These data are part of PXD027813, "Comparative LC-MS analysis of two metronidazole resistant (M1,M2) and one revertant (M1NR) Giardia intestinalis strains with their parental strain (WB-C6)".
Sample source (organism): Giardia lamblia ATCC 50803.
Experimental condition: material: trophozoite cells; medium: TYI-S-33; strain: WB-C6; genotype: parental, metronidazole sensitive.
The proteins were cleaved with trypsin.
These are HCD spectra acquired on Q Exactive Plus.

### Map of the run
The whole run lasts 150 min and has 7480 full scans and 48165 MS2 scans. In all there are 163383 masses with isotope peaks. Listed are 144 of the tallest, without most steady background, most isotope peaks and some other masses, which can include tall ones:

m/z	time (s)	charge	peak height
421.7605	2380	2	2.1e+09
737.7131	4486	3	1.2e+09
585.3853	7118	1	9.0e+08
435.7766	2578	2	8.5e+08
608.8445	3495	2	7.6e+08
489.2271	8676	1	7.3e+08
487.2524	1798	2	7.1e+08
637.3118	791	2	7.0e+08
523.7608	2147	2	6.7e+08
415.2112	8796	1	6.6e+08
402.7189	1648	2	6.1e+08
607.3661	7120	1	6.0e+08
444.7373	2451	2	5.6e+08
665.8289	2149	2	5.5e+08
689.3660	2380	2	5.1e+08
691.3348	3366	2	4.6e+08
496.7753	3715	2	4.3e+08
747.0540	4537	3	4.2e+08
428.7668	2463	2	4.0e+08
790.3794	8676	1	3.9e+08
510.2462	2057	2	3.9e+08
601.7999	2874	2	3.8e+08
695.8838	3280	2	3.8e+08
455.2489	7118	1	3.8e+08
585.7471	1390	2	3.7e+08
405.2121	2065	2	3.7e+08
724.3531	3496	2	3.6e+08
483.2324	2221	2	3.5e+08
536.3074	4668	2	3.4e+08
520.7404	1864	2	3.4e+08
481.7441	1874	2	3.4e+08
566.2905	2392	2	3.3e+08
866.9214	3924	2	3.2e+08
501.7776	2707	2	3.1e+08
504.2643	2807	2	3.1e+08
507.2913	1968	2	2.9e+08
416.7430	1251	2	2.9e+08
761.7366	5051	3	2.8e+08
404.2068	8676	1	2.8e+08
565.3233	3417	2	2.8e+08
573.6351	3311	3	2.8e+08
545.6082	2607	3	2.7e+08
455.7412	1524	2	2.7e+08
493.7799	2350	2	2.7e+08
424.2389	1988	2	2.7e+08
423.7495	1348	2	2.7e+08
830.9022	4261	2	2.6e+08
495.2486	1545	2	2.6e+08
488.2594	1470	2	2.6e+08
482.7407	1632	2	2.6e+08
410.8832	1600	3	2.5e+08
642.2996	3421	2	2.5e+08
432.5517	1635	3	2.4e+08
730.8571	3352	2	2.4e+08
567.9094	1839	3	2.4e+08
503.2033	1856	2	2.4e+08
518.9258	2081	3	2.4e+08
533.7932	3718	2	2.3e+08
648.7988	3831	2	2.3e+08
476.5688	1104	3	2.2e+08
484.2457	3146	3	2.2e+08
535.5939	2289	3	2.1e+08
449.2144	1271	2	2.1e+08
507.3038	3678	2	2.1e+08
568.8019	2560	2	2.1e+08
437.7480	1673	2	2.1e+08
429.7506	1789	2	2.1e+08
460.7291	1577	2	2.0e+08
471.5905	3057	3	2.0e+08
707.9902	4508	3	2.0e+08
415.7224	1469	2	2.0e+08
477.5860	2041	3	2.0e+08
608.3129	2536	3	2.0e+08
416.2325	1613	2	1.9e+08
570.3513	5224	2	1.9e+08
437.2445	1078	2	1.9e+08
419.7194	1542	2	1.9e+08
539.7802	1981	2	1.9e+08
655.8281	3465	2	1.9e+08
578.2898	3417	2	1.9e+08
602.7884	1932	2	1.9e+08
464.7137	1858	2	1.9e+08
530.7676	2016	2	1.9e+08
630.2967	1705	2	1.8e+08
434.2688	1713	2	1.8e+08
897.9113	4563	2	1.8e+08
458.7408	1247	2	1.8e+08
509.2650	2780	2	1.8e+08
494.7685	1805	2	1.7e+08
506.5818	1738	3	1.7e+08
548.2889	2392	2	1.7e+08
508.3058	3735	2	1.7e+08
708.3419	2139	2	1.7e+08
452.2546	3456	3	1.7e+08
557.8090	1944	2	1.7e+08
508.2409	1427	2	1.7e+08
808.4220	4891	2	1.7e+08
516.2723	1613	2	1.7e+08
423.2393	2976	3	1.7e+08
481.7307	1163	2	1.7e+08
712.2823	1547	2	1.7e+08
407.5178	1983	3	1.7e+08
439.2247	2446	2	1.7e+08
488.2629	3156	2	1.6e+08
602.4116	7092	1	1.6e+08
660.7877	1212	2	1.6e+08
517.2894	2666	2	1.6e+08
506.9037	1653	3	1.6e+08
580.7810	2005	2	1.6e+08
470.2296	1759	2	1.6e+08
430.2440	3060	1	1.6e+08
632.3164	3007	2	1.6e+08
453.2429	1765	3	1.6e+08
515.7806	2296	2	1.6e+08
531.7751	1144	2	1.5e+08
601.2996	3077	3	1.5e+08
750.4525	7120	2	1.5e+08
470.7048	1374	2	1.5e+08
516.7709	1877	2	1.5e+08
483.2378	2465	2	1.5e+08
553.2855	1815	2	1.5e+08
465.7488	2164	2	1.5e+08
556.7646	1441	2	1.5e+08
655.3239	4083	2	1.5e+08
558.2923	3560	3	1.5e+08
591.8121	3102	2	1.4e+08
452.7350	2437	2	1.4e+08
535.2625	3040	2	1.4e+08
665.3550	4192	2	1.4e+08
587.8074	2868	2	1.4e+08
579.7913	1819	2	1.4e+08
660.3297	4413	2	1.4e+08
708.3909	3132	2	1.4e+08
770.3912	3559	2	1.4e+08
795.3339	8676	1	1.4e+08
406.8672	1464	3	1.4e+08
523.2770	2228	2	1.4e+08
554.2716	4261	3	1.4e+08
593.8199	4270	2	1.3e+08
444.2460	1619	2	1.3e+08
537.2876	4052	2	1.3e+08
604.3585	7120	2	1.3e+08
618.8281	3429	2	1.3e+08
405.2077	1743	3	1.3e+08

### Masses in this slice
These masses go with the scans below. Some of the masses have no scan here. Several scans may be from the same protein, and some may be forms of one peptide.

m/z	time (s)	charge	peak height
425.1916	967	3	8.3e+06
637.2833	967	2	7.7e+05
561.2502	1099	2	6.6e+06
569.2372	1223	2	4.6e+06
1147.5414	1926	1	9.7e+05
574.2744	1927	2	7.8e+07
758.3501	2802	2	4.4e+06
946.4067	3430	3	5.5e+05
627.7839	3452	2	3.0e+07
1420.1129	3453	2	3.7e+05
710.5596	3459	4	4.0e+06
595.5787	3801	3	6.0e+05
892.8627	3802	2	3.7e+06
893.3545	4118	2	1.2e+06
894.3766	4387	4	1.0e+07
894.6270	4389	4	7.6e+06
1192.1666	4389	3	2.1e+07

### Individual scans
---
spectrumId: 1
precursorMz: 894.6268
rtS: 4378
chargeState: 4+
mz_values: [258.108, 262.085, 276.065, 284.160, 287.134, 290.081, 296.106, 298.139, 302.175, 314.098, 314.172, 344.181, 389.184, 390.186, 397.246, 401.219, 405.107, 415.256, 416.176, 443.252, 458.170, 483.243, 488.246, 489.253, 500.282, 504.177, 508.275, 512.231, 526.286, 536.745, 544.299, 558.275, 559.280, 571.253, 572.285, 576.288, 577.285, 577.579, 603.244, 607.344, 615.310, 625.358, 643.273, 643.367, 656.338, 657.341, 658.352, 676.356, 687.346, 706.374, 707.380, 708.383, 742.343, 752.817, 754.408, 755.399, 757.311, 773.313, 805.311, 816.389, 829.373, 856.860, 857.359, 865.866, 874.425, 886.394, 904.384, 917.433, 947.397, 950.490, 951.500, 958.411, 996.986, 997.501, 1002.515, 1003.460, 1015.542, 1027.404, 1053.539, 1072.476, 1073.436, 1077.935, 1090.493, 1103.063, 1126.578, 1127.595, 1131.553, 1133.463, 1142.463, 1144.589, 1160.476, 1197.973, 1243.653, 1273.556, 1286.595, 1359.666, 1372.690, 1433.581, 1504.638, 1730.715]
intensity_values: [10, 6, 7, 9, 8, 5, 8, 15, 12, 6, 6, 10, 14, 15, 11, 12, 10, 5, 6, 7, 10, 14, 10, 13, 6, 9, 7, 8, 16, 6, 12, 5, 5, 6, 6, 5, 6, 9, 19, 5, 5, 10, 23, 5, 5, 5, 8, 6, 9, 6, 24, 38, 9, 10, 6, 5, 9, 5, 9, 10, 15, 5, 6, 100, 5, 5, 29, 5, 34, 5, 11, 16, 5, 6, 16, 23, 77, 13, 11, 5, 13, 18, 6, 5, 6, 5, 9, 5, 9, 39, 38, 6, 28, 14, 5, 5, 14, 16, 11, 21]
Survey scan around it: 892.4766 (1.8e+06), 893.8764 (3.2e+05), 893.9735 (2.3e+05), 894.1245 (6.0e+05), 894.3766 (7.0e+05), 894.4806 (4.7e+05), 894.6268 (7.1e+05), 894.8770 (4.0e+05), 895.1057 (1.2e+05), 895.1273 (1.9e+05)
Leading candidate: VVDC[+57.0215]EPGFVSAQETC[+57.0215]YPEAC[+57.0215]ISDESVC[+57.0215]GGHGR as its M+3 isotope 98%
Source protein: Neurogenic locus notch homolog protein (GL50803_0016322, A8BIQ0)
Fragment ions:
- QE internal, 258.108
- TC[+57.0215] internal, 262.085
- DC[+57.0215] internal, 276.065
- SAQ internal, 287.134
- C[+57.0215]E internal, 290.081
- PEA internal, 298.139
- b3, 314.172
- PGFV internal, 401.219
- DC[+57.0215]E internal, 405.107
- SAQE internal, 416.176
- PEAC[+57.0215] internal, 458.170
- y5, 483.243
- VDC[+57.0215]E internal, 504.177
- PEAC[+57.0215]I internal, 571.253
- y16^3, 577.579
- b5, 603.244
- y6, 643.273
- y7, 742.343
- y14^2, 752.817
- b7, 757.311
- y8, 829.373
- y16-H2O^2, 856.860
- y23^3, 857.359
- y16^2, 865.866
- b8, 904.384
- y17^2, 947.397
- y9, 958.411
- b9, 1003.460
- y18^2, 1027.404
- b10-H2O, 1072.476
- y10, 1073.436
- y19^2, 1077.935
- b10, 1090.493
- y20-H2O^2, 1133.463
- y20^2, 1142.463
- y11, 1160.476
- y21-NH3^2, 1197.973
- y12, 1273.556
- y13, 1433.581
- y14, 1504.638
- y16, 1730.715

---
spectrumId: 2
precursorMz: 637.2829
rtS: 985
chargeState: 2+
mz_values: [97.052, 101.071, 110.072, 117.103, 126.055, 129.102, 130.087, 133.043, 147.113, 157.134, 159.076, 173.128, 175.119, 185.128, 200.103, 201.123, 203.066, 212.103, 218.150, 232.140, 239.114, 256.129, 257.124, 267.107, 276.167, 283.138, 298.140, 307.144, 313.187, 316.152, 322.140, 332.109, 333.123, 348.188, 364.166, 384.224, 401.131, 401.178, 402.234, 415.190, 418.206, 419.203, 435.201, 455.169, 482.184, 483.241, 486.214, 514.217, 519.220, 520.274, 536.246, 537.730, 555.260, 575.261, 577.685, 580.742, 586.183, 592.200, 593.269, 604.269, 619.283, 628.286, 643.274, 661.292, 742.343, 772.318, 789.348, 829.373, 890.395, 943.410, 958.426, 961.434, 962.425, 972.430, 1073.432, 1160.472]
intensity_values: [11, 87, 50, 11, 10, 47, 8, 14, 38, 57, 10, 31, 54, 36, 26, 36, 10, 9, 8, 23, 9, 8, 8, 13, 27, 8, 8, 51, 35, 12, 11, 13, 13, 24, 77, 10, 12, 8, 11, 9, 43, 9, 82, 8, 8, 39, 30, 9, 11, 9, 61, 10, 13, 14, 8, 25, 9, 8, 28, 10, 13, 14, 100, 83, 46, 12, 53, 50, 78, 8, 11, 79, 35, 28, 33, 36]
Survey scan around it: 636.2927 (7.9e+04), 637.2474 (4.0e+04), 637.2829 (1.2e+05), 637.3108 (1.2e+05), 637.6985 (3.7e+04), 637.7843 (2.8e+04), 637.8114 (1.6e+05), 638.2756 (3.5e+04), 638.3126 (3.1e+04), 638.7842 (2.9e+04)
Leading candidate: ISDESVC[+57.0215]GGHGR 99%
Source protein: Neurogenic locus notch homolog protein (GL50803_0016322, A8BIQ0)
Fragment ions:
- Imm-H, 110.072
- Imm-C(cam), 133.043
- a2, 173.128
- y1, 175.119
- b2, 201.123
- y2, 232.140
- b3-H2O, 298.140
- b3, 316.152
- y6^2, 322.140
- SDE internal, 332.109
- y8^2, 415.190
- y5, 483.241
- b5-H2O, 514.217
- y11^2, 580.742
- precursor-H2O^2, 628.286
- y6, 643.274
- y7, 742.343
- y8, 829.373
- y9, 958.426
- y10, 1073.432
- y11, 1160.472

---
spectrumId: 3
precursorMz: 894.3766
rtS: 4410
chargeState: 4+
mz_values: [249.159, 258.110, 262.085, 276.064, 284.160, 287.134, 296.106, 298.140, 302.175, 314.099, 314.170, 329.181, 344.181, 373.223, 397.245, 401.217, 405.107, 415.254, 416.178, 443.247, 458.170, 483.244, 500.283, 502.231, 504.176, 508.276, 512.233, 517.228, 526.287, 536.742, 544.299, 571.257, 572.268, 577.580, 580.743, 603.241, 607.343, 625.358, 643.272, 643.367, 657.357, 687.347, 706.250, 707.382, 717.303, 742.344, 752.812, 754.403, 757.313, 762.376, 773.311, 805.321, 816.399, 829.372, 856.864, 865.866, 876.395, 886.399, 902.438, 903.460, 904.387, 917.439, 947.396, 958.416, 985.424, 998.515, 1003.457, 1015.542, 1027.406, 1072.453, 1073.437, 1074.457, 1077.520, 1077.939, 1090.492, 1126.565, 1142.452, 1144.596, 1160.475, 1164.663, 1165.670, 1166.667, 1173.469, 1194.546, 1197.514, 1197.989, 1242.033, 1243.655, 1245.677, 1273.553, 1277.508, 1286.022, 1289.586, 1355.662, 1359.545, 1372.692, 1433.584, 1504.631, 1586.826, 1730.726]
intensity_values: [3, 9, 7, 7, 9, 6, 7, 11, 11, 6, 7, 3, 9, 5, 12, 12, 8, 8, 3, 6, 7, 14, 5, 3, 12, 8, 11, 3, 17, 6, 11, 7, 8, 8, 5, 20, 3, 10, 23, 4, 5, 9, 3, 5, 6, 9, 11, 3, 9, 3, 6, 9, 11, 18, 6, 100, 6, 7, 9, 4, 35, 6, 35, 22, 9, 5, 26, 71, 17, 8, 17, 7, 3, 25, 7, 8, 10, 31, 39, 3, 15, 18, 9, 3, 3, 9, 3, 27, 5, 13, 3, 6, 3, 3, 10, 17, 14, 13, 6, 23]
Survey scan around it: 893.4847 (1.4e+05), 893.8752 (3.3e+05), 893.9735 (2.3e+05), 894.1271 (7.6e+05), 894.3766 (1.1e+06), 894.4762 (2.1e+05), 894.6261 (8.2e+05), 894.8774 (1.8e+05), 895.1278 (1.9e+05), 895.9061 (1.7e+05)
Leading candidate: VVDC[+57.0215]EPGFVSAQETC[+57.0215]YPEAC[+57.0215]ISDESVC[+57.0215]GGHGR as its M+2 isotope 98%
Source protein: Neurogenic locus notch homolog protein (GL50803_0016322, A8BIQ0)
Fragment ions:
- QE internal, 258.110
- TC[+57.0215] internal, 262.085
- DC[+57.0215] internal, 276.064
- SAQ internal, 287.134
- PEA internal, 298.140
- b3, 314.170
- PGFV internal, 401.217
- DC[+57.0215]E internal, 405.107
- SAQE internal, 416.178
- PEAC[+57.0215] internal, 458.170
- y5, 483.244
- VDC[+57.0215]E internal, 504.176
- PEAC[+57.0215]I internal, 571.257
- y16^3, 577.580
- y11^2, 580.743
- b5, 603.241
- y6, 643.272
- y13^2, 717.303
- y7, 742.344
- y14^2, 752.812
- b7, 757.313
- y8, 829.372
- y16-H2O^2, 856.864
- y16^2, 865.866
- a8, 876.395
- b8, 904.387
- y17^2, 947.396
- y9, 958.416
- b9, 1003.457
- y18^2, 1027.406
- y10, 1073.437
- y19^2, 1077.939
- b10, 1090.492
- y20^2, 1142.452
- y11, 1160.475
- y21-NH3^2, 1197.989
- y12, 1273.553
- b12, 1289.586
- y13, 1433.584
- y14, 1504.631
- y16, 1730.726

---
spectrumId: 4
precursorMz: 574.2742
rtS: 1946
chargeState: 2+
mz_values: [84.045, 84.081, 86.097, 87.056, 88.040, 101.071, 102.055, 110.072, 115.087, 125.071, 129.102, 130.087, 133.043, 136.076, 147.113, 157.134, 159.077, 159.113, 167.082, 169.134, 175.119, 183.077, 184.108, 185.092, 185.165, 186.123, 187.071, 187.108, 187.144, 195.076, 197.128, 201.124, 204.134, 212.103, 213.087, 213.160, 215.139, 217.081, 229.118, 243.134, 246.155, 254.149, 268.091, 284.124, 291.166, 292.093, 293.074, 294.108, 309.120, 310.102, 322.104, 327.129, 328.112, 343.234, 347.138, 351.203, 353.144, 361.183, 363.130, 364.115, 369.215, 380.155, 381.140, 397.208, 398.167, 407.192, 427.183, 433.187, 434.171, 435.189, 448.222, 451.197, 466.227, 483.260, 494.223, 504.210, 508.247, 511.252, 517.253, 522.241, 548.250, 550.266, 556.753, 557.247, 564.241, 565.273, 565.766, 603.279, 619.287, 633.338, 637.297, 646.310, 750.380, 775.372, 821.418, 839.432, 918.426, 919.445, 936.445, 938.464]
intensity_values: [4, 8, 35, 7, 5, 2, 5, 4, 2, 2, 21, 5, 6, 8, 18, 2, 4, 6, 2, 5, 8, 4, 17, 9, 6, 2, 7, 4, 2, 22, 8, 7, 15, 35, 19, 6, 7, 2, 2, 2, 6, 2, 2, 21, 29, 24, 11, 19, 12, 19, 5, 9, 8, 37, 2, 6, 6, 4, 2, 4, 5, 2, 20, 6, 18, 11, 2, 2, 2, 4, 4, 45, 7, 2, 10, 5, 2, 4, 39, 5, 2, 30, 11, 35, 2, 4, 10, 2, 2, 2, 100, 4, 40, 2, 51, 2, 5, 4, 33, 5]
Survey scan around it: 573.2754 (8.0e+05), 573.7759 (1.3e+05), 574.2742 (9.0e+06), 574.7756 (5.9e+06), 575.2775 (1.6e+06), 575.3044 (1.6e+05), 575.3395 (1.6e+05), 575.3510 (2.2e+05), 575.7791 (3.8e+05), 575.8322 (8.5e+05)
Leading candidate: NPDALSVC[+57.0215]SGK 99%
Source protein: Neurogenic locus notch homolog protein (GL50803_0016322, A8BIQ0)
Fragment ions:
- Imm-K-NH3, 84.081
- Imm-L/I, 86.097
- a1, 87.056
- Imm-D, 88.040
- y1-H2O, 129.102
- y1-NH3, 130.087
- Imm-C(cam), 133.043
- y1, 147.113
- DA-CO internal, 159.077
- a2, 184.108
- PD-CO internal, 185.092
- y2-H2O, 186.123
- DA internal, 187.071
- y2-NH3, 187.108
- b2-NH3, 195.076
- LS internal, 201.124
- y2, 204.134
- b2, 212.103
- PD internal, 213.087
- PDA internal, 284.124
- y3, 291.166
- b3-H2O, 309.120
- b3-NH3, 310.102
- b3, 327.129
- SVC[+57.0215] internal, 347.138
- b4-H2O, 380.155
- b4-NH3, 381.140
- PDAL internal, 397.208
- b4, 398.167
- y4-H2O, 433.187
- y4-NH3, 434.171
- y4, 451.197
- a5, 483.260
- b5-NH3, 494.223
- y10-H2O^2, 508.247
- b5, 511.252
- y10^2, 517.253
- y5, 550.266
- precursor-H2O^2, 565.273
- precursor-NH3^2, 565.766
- y6-H2O, 619.287
- y6, 637.297
- y7, 750.380
- y8, 821.418
- y9-H2O, 918.426
- y9, 936.445

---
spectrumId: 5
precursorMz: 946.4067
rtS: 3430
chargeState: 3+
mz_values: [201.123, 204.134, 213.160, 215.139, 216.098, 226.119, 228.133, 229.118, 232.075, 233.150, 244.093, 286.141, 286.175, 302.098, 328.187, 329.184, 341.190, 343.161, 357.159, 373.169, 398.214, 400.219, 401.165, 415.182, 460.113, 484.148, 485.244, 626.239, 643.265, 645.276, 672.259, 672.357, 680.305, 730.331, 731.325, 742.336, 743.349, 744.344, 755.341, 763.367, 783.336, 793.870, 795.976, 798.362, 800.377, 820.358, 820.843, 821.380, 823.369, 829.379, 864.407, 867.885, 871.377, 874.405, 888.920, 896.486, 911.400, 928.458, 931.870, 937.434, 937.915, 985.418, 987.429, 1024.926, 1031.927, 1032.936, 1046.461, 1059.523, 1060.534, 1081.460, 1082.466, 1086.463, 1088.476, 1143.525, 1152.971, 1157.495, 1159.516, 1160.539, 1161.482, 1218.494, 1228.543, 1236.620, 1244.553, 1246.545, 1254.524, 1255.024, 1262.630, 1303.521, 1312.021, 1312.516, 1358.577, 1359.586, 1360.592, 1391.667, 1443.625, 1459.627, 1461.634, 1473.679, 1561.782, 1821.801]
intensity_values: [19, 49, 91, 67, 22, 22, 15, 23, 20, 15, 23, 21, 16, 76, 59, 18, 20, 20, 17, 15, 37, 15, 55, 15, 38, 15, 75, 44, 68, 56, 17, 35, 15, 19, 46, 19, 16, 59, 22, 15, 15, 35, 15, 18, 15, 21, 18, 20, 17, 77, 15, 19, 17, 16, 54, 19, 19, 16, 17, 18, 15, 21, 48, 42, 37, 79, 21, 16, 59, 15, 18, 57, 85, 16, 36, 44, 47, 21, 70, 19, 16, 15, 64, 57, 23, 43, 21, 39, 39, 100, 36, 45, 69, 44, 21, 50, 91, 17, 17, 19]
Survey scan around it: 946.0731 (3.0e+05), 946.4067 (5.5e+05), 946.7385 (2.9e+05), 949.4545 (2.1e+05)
Leading candidate: VIDGEC[+57.0215]VNESC[+57.0215]ITNSATNEVC[+57.0215]SGHGK 99%
Source protein: Neurogenic locus notch homolog protein (GL50803_0016322, A8BIQ0)
Fragment ions:
- y2, 204.134
- b2, 213.160
- IDG internal, 286.141
- DGE internal, 302.098
- b3, 328.187
- ITN internal, 329.184
- y3, 341.190
- VNE internal, 343.161
- y4, 398.214
- IDGE internal, 415.182
- y5, 485.244
- y6, 645.276
- y14^2, 731.325
- y7, 744.344
- b7-H2O, 755.341
- y16^2, 867.885
- y17^2, 911.400
- y9, 987.429
- y19^2, 1032.936
- y20^2, 1082.466
- y10, 1088.476
- y11, 1159.516
- y22-NH3^2, 1218.494
- y12-H2O, 1228.543
- y12, 1246.545
- b12-H2O, 1358.577
- b12-H2O+i, 1359.586
- y13, 1360.592
- y14-H2O, 1443.625
- b13-H2O, 1459.627
- y14, 1461.634
- y17, 1821.801

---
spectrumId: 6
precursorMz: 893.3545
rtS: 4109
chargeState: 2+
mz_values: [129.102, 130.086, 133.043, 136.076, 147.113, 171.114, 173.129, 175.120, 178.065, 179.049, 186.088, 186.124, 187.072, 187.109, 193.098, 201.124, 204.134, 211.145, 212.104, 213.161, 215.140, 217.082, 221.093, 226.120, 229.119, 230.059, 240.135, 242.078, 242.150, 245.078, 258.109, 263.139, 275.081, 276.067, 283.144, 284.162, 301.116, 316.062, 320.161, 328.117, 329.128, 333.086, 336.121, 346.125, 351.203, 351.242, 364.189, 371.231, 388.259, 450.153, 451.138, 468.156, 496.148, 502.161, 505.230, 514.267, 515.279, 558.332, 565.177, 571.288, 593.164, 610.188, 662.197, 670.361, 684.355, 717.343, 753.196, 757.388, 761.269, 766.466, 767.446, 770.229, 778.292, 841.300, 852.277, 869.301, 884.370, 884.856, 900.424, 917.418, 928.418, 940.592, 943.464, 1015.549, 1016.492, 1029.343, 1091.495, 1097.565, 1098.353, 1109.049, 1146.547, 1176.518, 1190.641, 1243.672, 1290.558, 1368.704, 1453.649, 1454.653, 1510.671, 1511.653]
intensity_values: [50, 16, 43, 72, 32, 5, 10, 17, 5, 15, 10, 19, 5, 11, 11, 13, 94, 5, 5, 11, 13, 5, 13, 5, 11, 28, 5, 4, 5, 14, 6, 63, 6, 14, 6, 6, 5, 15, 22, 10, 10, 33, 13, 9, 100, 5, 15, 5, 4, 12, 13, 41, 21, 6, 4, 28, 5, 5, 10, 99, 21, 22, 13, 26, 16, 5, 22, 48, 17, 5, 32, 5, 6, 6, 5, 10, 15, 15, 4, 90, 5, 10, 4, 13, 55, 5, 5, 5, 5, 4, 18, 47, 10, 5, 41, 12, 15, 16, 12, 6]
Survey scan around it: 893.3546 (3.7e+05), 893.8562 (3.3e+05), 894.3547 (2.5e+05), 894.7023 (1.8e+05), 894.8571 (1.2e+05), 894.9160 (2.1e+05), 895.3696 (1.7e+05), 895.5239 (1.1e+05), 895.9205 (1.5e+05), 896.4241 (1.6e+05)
Leading candidate: C[+57.0215]N[+0.9840]GYNC[+57.0215]VC[+57.0215]SVGYFGK 98%
Source protein: Neurogenic locus notch homolog protein (GL50803_0016322, A8BIQ0)
Fragment ions:
- y1-H2O, 129.102
- y1-NH3, 130.086
- a1, 133.043
- Imm-Y, 136.076
- y1, 147.113
- y2-H2O, 186.124
- y2-NH3, 187.109
- GY-CO internal, 193.098
- y2, 204.134
- GY internal, 221.093
- NC[+57.0215] internal, 275.081
- b2, 276.067
- b3-NH3, 316.062
- VGY internal, 320.161
- b3, 333.086
- N[+0.9840]GY internal, 336.121
- y3, 351.203
- a4, 468.156
- b4, 496.148
- y4, 514.267
- y5, 571.288
- b5-NH3, 593.164
- b5, 610.188
- y6, 670.361
- b6-NH3, 753.196
- y7, 757.388
- b6, 770.229
- a7, 841.300
- b7-NH3, 852.277
- b7, 869.301
- precursor-NH3^2, 884.856
- y8, 917.418
- y9, 1016.492
- b8, 1029.343
- b9-H2O, 1098.353
- y10, 1176.518
- y11, 1290.558
- y12, 1453.649
- y12+i, 1454.653
- y13, 1510.671

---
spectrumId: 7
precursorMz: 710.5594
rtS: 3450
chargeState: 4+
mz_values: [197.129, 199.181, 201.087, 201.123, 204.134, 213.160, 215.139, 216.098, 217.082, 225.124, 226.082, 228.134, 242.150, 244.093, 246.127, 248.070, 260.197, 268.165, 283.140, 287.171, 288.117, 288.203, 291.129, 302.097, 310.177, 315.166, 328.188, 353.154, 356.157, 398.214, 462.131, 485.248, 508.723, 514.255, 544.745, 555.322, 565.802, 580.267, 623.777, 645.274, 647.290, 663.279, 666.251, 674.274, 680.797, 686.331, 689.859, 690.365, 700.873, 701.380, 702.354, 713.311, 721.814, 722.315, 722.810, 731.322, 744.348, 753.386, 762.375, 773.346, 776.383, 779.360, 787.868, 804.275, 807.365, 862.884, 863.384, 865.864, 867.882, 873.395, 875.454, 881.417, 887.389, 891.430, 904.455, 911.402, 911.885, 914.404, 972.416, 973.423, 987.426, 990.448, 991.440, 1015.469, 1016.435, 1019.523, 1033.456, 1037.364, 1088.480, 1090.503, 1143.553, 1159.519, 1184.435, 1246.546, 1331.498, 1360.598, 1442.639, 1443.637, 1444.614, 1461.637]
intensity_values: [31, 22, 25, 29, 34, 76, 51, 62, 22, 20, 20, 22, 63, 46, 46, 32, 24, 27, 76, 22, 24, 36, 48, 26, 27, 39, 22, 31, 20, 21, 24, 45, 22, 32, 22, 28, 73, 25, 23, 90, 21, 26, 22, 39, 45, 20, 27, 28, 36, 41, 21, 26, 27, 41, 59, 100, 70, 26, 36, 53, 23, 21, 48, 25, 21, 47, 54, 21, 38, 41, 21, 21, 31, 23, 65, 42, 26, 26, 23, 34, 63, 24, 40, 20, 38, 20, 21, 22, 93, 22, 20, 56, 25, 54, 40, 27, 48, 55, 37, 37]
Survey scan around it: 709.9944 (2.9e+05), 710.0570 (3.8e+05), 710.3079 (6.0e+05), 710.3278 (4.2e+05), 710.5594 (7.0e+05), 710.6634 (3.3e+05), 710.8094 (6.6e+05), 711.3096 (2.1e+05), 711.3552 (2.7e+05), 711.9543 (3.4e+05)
Leading candidate: VIDGEC[+57.0215]VNESC[+57.0215]ITNSATNEVC[+57.0215]SGHGK as its M+2 isotope 99%
Source protein: Neurogenic locus notch homolog protein (GL50803_0016322, A8BIQ0)
Fragment ions:
- IT-H2O internal, 197.129
- y2, 204.134
- b2, 213.160
- IT internal, 215.139
- TN internal, 216.098
- ES internal, 217.082
- NE-H2O internal, 226.082
- NE internal, 244.093
- SC[+57.0215] internal, 248.070
- DGE internal, 302.097
- b3-H2O, 310.177
- b3, 328.188
- y4, 398.214
- DGEC[+57.0215] internal, 462.131
- y5, 485.248
- b5, 514.255
- y10^2, 544.745
- y11^2, 580.267
- y12^2, 623.777
- y6, 645.274
- b6, 674.274
- y13^2, 680.797
- y14-H2O^2, 722.315
- y14-NH3^2, 722.810
- y14^2, 731.322
- y7, 744.348
- b7, 773.346
- y15-NH3^2, 779.360
- y15^2, 787.868
- y16^2, 867.882
- y8, 873.395
- b8, 887.389
- y17^2, 911.402
- y9, 987.426
- b9, 1016.435
- y10, 1088.480
- y11, 1159.519
- y12, 1246.546
- y13, 1360.598
- y14-H2O, 1443.637
- y14-NH3, 1444.614
- y14, 1461.637

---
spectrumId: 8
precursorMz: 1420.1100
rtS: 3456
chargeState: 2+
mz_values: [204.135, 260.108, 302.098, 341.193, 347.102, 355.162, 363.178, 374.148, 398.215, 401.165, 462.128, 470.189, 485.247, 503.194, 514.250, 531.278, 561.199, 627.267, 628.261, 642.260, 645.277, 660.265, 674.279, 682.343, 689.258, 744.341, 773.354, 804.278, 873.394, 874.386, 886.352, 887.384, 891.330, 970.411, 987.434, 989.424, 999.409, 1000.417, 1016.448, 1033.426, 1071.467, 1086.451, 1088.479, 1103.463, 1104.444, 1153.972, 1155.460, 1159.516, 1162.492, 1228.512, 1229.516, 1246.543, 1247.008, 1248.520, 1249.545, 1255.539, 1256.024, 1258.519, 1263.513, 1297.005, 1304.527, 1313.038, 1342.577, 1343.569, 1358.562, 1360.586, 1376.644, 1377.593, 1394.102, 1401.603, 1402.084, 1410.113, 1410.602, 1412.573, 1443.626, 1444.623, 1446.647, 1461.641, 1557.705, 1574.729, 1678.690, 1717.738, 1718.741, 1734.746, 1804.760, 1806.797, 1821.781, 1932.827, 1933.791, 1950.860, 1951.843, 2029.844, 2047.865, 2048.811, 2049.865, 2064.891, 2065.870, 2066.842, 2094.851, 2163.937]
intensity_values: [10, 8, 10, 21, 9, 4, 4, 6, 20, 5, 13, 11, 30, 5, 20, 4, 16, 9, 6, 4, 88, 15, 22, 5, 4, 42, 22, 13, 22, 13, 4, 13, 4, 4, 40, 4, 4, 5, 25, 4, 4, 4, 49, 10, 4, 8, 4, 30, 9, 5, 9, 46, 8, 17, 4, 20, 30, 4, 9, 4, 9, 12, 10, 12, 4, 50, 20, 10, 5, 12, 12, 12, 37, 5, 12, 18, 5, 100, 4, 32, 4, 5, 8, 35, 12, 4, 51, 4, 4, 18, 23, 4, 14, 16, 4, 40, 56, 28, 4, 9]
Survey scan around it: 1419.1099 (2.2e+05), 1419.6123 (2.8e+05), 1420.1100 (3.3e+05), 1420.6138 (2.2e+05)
Leading candidate: VIDGEC[+57.0215]VNESC[+57.0215]ITNSATNEVC[+57.0215]SGHGK as its M+2 isotope 99%
Source protein: Neurogenic locus notch homolog protein (GL50803_0016322, A8BIQ0)
Fragment ions:
- y2, 204.135
- C[+57.0215]V internal, 260.108
- DGE internal, 302.098
- y3, 341.193
- GEC[+57.0215] internal, 347.102
- C[+57.0215]VN internal, 374.148
- y4, 398.215
- DGEC[+57.0215] internal, 462.128
- y5, 485.247
- EC[+57.0215]VN internal, 503.194
- b5, 514.250
- y6-H2O, 627.267
- y6-NH3, 628.261
- y6, 645.277
- b6, 674.279
- y7, 744.341
- b7, 773.354
- y8, 873.394
- b8, 887.384
- y9-NH3, 970.411
- y9, 987.434
- b9-NH3, 999.409
- b9-NH3+i, 1000.417
- b9, 1016.448
- y10-NH3, 1071.467
- b10-NH3, 1086.451
- y10, 1088.479
- b10, 1103.463
- y21-NH3^2, 1153.972
- y11, 1159.516
- y21^2, 1162.492
- y12-NH3, 1229.516
- y12, 1246.543
- y23-NH3^2, 1247.008
- y23^2, 1255.539
- b11, 1263.513
- y24-NH3^2, 1304.527
- y24^2, 1313.038
- y13-H2O, 1342.577
- y13-NH3, 1343.569
- b12-H2O, 1358.562
- y13, 1360.586
- precursor-H2O^2, 1410.113
- precursor-NH3^2, 1410.602
- y14-H2O, 1443.626
- y14-NH3, 1444.623
- y14, 1461.641
- y15-NH3, 1557.705
- y15, 1574.729
- b15, 1678.690
- y16-NH3, 1717.738
- y16-NH3+i, 1718.741
- y16, 1734.746
- y17-NH3, 1804.760
- y17, 1821.781
- y18-H2O, 1932.827
- y18-NH3, 1933.791
- y18, 1950.860
- y19-NH3, 2047.865
- y19, 2064.891
- y20, 2163.937

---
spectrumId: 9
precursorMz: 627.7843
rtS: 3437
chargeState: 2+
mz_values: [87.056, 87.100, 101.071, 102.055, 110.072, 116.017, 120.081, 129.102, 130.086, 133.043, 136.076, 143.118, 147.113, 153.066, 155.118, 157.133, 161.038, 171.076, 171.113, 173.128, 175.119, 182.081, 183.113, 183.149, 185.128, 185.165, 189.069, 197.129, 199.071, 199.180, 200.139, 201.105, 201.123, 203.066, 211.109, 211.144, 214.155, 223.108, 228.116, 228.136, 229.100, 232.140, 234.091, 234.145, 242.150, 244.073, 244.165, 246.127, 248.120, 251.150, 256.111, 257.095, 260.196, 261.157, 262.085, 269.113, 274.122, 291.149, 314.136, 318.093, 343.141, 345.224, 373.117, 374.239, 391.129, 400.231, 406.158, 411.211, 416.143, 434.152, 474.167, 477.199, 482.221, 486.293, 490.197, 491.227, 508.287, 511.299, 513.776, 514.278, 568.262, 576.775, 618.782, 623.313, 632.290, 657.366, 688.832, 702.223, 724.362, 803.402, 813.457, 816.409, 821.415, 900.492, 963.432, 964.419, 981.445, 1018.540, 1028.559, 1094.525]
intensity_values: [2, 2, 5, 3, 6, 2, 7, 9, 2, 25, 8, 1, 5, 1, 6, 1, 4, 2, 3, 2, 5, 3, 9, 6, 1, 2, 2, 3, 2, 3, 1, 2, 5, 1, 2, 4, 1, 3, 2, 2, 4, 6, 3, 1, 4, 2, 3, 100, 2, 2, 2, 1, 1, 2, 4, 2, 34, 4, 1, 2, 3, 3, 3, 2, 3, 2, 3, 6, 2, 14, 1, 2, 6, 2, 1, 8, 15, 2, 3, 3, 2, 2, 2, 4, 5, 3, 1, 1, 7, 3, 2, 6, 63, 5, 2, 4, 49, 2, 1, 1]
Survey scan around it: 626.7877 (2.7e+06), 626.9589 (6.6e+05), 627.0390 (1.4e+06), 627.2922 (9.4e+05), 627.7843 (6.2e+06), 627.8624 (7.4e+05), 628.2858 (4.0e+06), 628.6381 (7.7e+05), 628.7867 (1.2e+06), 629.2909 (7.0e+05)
Leading candidate: C[+57.0215]IC[+57.0215]PTDYIGR 99%
Source protein: Neurogenic locus notch homolog protein (GL50803_0016322, A8BIQ0)
Fragment ions:
- a1, 133.043
- Imm-Y, 136.076
- IG-CO internal, 143.118
- IG internal, 171.113
- y1, 175.119
- y2, 232.140
- a2, 246.127
- b2-H2O, 256.111
- b2, 274.122
- PTD internal, 314.136
- y3, 345.224
- a3, 406.158
- y7^2, 411.211
- b3-H2O, 416.143
- b3, 434.152
- C[+57.0215]PTD internal, 474.167
- PTDY internal, 477.199
- y8-H2O^2, 482.221
- y8^2, 491.227
- y4, 508.287
- precursor-H2O^2, 618.782
- y5, 623.313
- y6, 724.362
- y7-H2O, 803.402
- y7, 821.415
- y8-H2O, 963.432
- y8-NH3, 964.419
- y8, 981.445
- y9, 1094.525

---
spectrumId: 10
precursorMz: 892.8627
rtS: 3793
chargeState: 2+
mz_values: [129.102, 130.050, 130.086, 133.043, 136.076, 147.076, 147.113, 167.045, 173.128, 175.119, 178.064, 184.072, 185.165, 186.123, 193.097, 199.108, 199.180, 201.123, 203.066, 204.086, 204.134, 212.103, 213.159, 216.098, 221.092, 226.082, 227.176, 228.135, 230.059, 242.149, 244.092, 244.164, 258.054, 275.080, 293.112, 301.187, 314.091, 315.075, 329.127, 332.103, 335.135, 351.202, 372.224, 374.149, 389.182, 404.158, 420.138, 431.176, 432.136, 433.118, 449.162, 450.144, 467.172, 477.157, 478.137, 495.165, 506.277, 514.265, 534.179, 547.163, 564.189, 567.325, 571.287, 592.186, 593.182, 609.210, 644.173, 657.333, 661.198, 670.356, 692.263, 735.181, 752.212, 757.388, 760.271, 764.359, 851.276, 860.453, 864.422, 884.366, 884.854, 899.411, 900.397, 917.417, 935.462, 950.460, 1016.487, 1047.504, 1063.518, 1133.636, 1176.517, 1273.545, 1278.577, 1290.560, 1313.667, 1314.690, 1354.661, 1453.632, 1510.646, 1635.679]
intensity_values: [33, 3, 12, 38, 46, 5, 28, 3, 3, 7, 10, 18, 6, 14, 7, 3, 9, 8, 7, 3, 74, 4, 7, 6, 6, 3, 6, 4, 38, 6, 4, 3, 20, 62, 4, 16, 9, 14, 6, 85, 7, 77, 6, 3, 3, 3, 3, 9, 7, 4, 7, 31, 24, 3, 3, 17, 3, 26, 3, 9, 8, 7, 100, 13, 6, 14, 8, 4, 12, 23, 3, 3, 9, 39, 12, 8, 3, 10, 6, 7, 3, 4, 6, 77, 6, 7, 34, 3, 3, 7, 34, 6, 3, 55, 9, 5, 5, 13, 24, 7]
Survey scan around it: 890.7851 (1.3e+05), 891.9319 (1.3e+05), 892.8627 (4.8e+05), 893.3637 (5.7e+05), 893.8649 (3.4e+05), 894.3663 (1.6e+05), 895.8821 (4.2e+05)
Relative to scan 6, the neutral mass is about 0.98 Da lighter. Recurring here: that scan's y6, y7, y8, y9, y10, y11, y12 and y13. Shifted by that mass: scan 6's b2 to 275.080, b3 to 332.103, b4 to 495.165, b5 to 609.210.
Leading candidate: C[+57.0215]NGYNC[+57.0215]VC[+57.0215]SVGYFGK 99%
Source protein: Neurogenic locus notch homolog protein (GL50803_0016322, A8BIQ0)
Fragment ions:
- y1-H2O, 129.102
- y1-NH3, 130.086
- a1, 133.043
- Imm-Y, 136.076
- y1, 147.113
- y2-H2O, 186.123
- GY-CO internal, 193.097
- y2, 204.134
- GY internal, 221.092
- b2-NH3, 258.054
- b2, 275.080
- b3-H2O, 314.091
- b3-NH3, 315.075
- b3, 332.103
- NGY internal, 335.135
- y3, 351.202
- NC[+57.0215]V internal, 374.149
- C[+57.0215]SVG internal, 404.158
- C[+57.0215]VC[+57.0215] internal, 420.138
- a4, 467.172
- b4-H2O, 477.157
- b4-NH3, 478.137
- b4, 495.165
- y4, 514.265
- NC[+57.0215]VC[+57.0215] internal, 534.179
- y5, 571.287
- b5-NH3, 592.186
- b5, 609.210
- y6, 670.356
- b6-NH3, 752.212
- y7, 757.388
- b7-NH3, 851.276
- y8-H2O, 899.411
- y8-NH3, 900.397
- y8, 917.417
- y9, 1016.487
- y10, 1176.517
- y11-NH3, 1273.545
- y11, 1290.560
- y12, 1453.632
- y13, 1510.646

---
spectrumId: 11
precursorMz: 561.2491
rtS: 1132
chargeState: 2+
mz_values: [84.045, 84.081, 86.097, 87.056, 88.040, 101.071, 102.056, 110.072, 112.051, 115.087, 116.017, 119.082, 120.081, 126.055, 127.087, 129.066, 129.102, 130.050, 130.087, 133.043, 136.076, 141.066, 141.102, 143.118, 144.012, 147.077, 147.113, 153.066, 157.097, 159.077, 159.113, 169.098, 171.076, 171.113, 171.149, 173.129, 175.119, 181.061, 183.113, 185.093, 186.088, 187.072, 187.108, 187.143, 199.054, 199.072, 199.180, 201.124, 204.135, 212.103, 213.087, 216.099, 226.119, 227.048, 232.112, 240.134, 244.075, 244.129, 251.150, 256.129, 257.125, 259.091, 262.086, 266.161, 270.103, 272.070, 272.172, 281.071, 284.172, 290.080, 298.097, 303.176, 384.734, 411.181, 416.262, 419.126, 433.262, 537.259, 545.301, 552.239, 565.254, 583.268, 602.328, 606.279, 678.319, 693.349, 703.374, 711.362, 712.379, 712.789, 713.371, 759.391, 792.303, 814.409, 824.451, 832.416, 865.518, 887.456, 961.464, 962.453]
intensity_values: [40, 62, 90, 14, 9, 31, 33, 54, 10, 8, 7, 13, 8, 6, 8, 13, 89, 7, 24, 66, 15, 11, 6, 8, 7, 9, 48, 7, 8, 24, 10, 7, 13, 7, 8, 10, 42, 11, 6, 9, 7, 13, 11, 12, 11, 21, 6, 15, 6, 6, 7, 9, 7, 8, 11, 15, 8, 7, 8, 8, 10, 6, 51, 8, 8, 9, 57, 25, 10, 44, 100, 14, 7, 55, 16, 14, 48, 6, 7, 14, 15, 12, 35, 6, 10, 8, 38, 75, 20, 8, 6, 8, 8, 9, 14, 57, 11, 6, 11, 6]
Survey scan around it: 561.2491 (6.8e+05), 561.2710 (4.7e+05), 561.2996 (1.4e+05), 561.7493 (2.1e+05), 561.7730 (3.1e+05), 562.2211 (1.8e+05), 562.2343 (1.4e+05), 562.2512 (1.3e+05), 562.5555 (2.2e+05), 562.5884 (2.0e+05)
Leading candidate: C[+57.0215]EETGEIQR 99%
Source protein: Uncharacterized protein (GL50803_0015192, A0A644F5E6)
Fragment ions:
- Imm-E-H2O, 84.045
- Imm-L/I, 86.097
- Imm-Q, 101.071
- Imm-E, 102.056
- a1, 133.043
- y1, 175.119
- a2, 262.086
- b2-H2O, 272.070
- b2, 290.080
- y2, 303.176
- y3, 416.262
- b3, 419.126
- y4, 545.301
- precursor-H2O^2, 552.239
- y5, 602.328
- y6, 703.374
- y7-H2O, 814.409
- y7, 832.416
- y8, 961.464
Further peaks fit a co-eluting peptide: C[+57.0215]HIPGC[+57.0215]LHK/2 at m/z 561.27, with y1 147.113, y2 284.172, b2 298.097, b3 411.181, b5 565.254, y6 711.362, y7 824.451

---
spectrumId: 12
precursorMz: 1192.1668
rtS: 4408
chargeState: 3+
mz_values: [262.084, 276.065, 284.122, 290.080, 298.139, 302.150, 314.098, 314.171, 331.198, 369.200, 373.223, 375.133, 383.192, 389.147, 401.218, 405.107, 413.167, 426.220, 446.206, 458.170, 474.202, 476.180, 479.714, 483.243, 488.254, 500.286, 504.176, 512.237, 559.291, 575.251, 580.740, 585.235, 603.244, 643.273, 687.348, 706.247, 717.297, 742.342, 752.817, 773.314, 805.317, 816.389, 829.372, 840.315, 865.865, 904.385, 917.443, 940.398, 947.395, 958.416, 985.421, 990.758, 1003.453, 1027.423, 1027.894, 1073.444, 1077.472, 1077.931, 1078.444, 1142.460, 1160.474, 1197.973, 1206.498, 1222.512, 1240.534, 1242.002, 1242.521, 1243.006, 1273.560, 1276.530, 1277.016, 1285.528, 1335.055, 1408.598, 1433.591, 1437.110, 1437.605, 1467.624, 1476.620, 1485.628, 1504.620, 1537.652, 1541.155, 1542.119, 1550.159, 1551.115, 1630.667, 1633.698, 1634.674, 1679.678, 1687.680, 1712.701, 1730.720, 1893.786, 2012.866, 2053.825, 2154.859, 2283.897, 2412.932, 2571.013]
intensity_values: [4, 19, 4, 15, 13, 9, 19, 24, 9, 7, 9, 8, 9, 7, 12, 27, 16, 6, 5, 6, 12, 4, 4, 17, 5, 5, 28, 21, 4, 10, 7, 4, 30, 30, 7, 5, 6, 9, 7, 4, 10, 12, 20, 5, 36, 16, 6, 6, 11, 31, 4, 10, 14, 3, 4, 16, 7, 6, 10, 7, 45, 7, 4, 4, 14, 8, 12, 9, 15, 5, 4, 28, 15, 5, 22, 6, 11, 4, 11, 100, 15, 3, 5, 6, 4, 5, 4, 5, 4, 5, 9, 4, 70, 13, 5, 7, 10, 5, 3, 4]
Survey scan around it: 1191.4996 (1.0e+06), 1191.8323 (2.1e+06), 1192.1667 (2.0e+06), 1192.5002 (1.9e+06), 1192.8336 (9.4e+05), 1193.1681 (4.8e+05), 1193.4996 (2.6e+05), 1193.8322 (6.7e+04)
Leading candidate: VVDC[+57.0215]EPGFVSAQETC[+57.0215]YPEAC[+57.0215]ISDESVC[+57.0215]GGHGR as its M+2 isotope 99%
Source protein: Neurogenic locus notch homolog protein (GL50803_0016322, A8BIQ0)
Fragment ions:
- TC[+57.0215] internal, 262.084
- DC[+57.0215] internal, 276.065
- EPG internal, 284.122
- C[+57.0215]E internal, 290.080
- PEA internal, 298.139
- PGF internal, 302.150
- b3, 314.171
- y3, 369.200
- VDC[+57.0215] internal, 375.133
- PGFV internal, 401.218
- DC[+57.0215]E internal, 405.107
- y4, 426.220
- a4, 446.206
- PEAC[+57.0215] internal, 458.170
- b4, 474.202
- C[+57.0215]ISD internal, 476.180
- y9^2, 479.714
- y5, 483.243
- PGFVS internal, 488.254
- VDC[+57.0215]E internal, 504.176
- PGFVSA internal, 559.291
- a5, 575.251
- y11^2, 580.740
- b5-H2O, 585.235
- b5, 603.244
- y6, 643.273
- y13^2, 717.297
- y7, 742.342
- y14^2, 752.817
- y8, 829.372
- y16^2, 865.865
- b8, 904.385
- y9-H2O, 940.398
- y17^2, 947.395
- y9, 958.416
- b9, 1003.453
- y18^2, 1027.423
- y10, 1073.444
- y19^2, 1077.931
- y20^2, 1142.460
- y11, 1160.474
- y21-NH3^2, 1197.973
- y21^2, 1206.498
- y22^2, 1242.002
- y12, 1273.560
- y23-H2O^2, 1276.530
- y23-NH3^2, 1277.016
- y23^2, 1285.528
- y24^2, 1335.055
- y25^2, 1408.598
- y13, 1433.591
- y26^2, 1437.110
- y26^2+i, 1437.605
- y27-H2O^2, 1476.620
- y27^2, 1485.628
- y14, 1504.620
- y28-H2O^2, 1541.155
- y28^2, 1550.159
- y30^2, 1687.680
- y16-H2O, 1712.701
- y16, 1730.720
- y17, 1893.786
- y18, 2053.825
- y19, 2154.859
- y20, 2283.897

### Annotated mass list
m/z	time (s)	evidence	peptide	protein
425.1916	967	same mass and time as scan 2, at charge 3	ISDESVC[+57.0215]GGHGR	GL50803_0016322
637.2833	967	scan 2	ISDESVC[+57.0215]GGHGR	GL50803_0016322
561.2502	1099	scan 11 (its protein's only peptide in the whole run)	C[+57.0215]EETGEIQR	Uncharacterized protein (A0A644F5E6) (rests on one peptide)
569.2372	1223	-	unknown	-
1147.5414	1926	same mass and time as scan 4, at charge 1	NPDALSVC[+57.0215]SGK	GL50803_0016322
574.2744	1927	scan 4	NPDALSVC[+57.0215]SGK	GL50803_0016322
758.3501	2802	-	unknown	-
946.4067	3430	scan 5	VIDGEC[+57.0215]VNESC[+57.0215]ITNSATNEVC[+57.0215]SGHGK	GL50803_0016322
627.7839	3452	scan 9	C[+57.0215]IC[+57.0215]PTDYIGR	GL50803_0016322
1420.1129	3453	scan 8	VIDGEC[+57.0215]VNESC[+57.0215]ITNSATNEVC[+57.0215]SGHGK as its M+2 isotope	GL50803_0016322
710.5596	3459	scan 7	VIDGEC[+57.0215]VNESC[+57.0215]ITNSATNEVC[+57.0215]SGHGK as its M+2 isotope	GL50803_0016322
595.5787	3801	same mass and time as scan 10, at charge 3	C[+57.0215]NGYNC[+57.0215]VC[+57.0215]SVGYFGK	GL50803_0016322
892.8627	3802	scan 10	C[+57.0215]NGYNC[+57.0215]VC[+57.0215]SVGYFGK	GL50803_0016322
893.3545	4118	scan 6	C[+57.0215]N[+0.9840]GYNC[+57.0215]VC[+57.0215]SVGYFGK	GL50803_0016322
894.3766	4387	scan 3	VVDC[+57.0215]EPGFVSAQETC[+57.0215]YPEAC[+57.0215]ISDESVC[+57.0215]GGHGR as its M+2 isotope	GL50803_0016322
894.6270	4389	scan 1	VVDC[+57.0215]EPGFVSAQETC[+57.0215]YPEAC[+57.0215]ISDESVC[+57.0215]GGHGR as its M+3 isotope	GL50803_0016322
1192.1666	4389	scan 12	VVDC[+57.0215]EPGFVSAQETC[+57.0215]YPEAC[+57.0215]ISDESVC[+57.0215]GGHGR as its M+2 isotope	GL50803_0016322

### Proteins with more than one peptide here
- Scans 1, 2, 3, 4, 5, 6, 7, 8, 9, 10 and 12: 6 peptides of Neurogenic locus notch homolog protein (GL50803_0016322, A8BIQ0). These scans cover residues 252-283, 332-341, 410-420 and 545-585 of its 592 residues.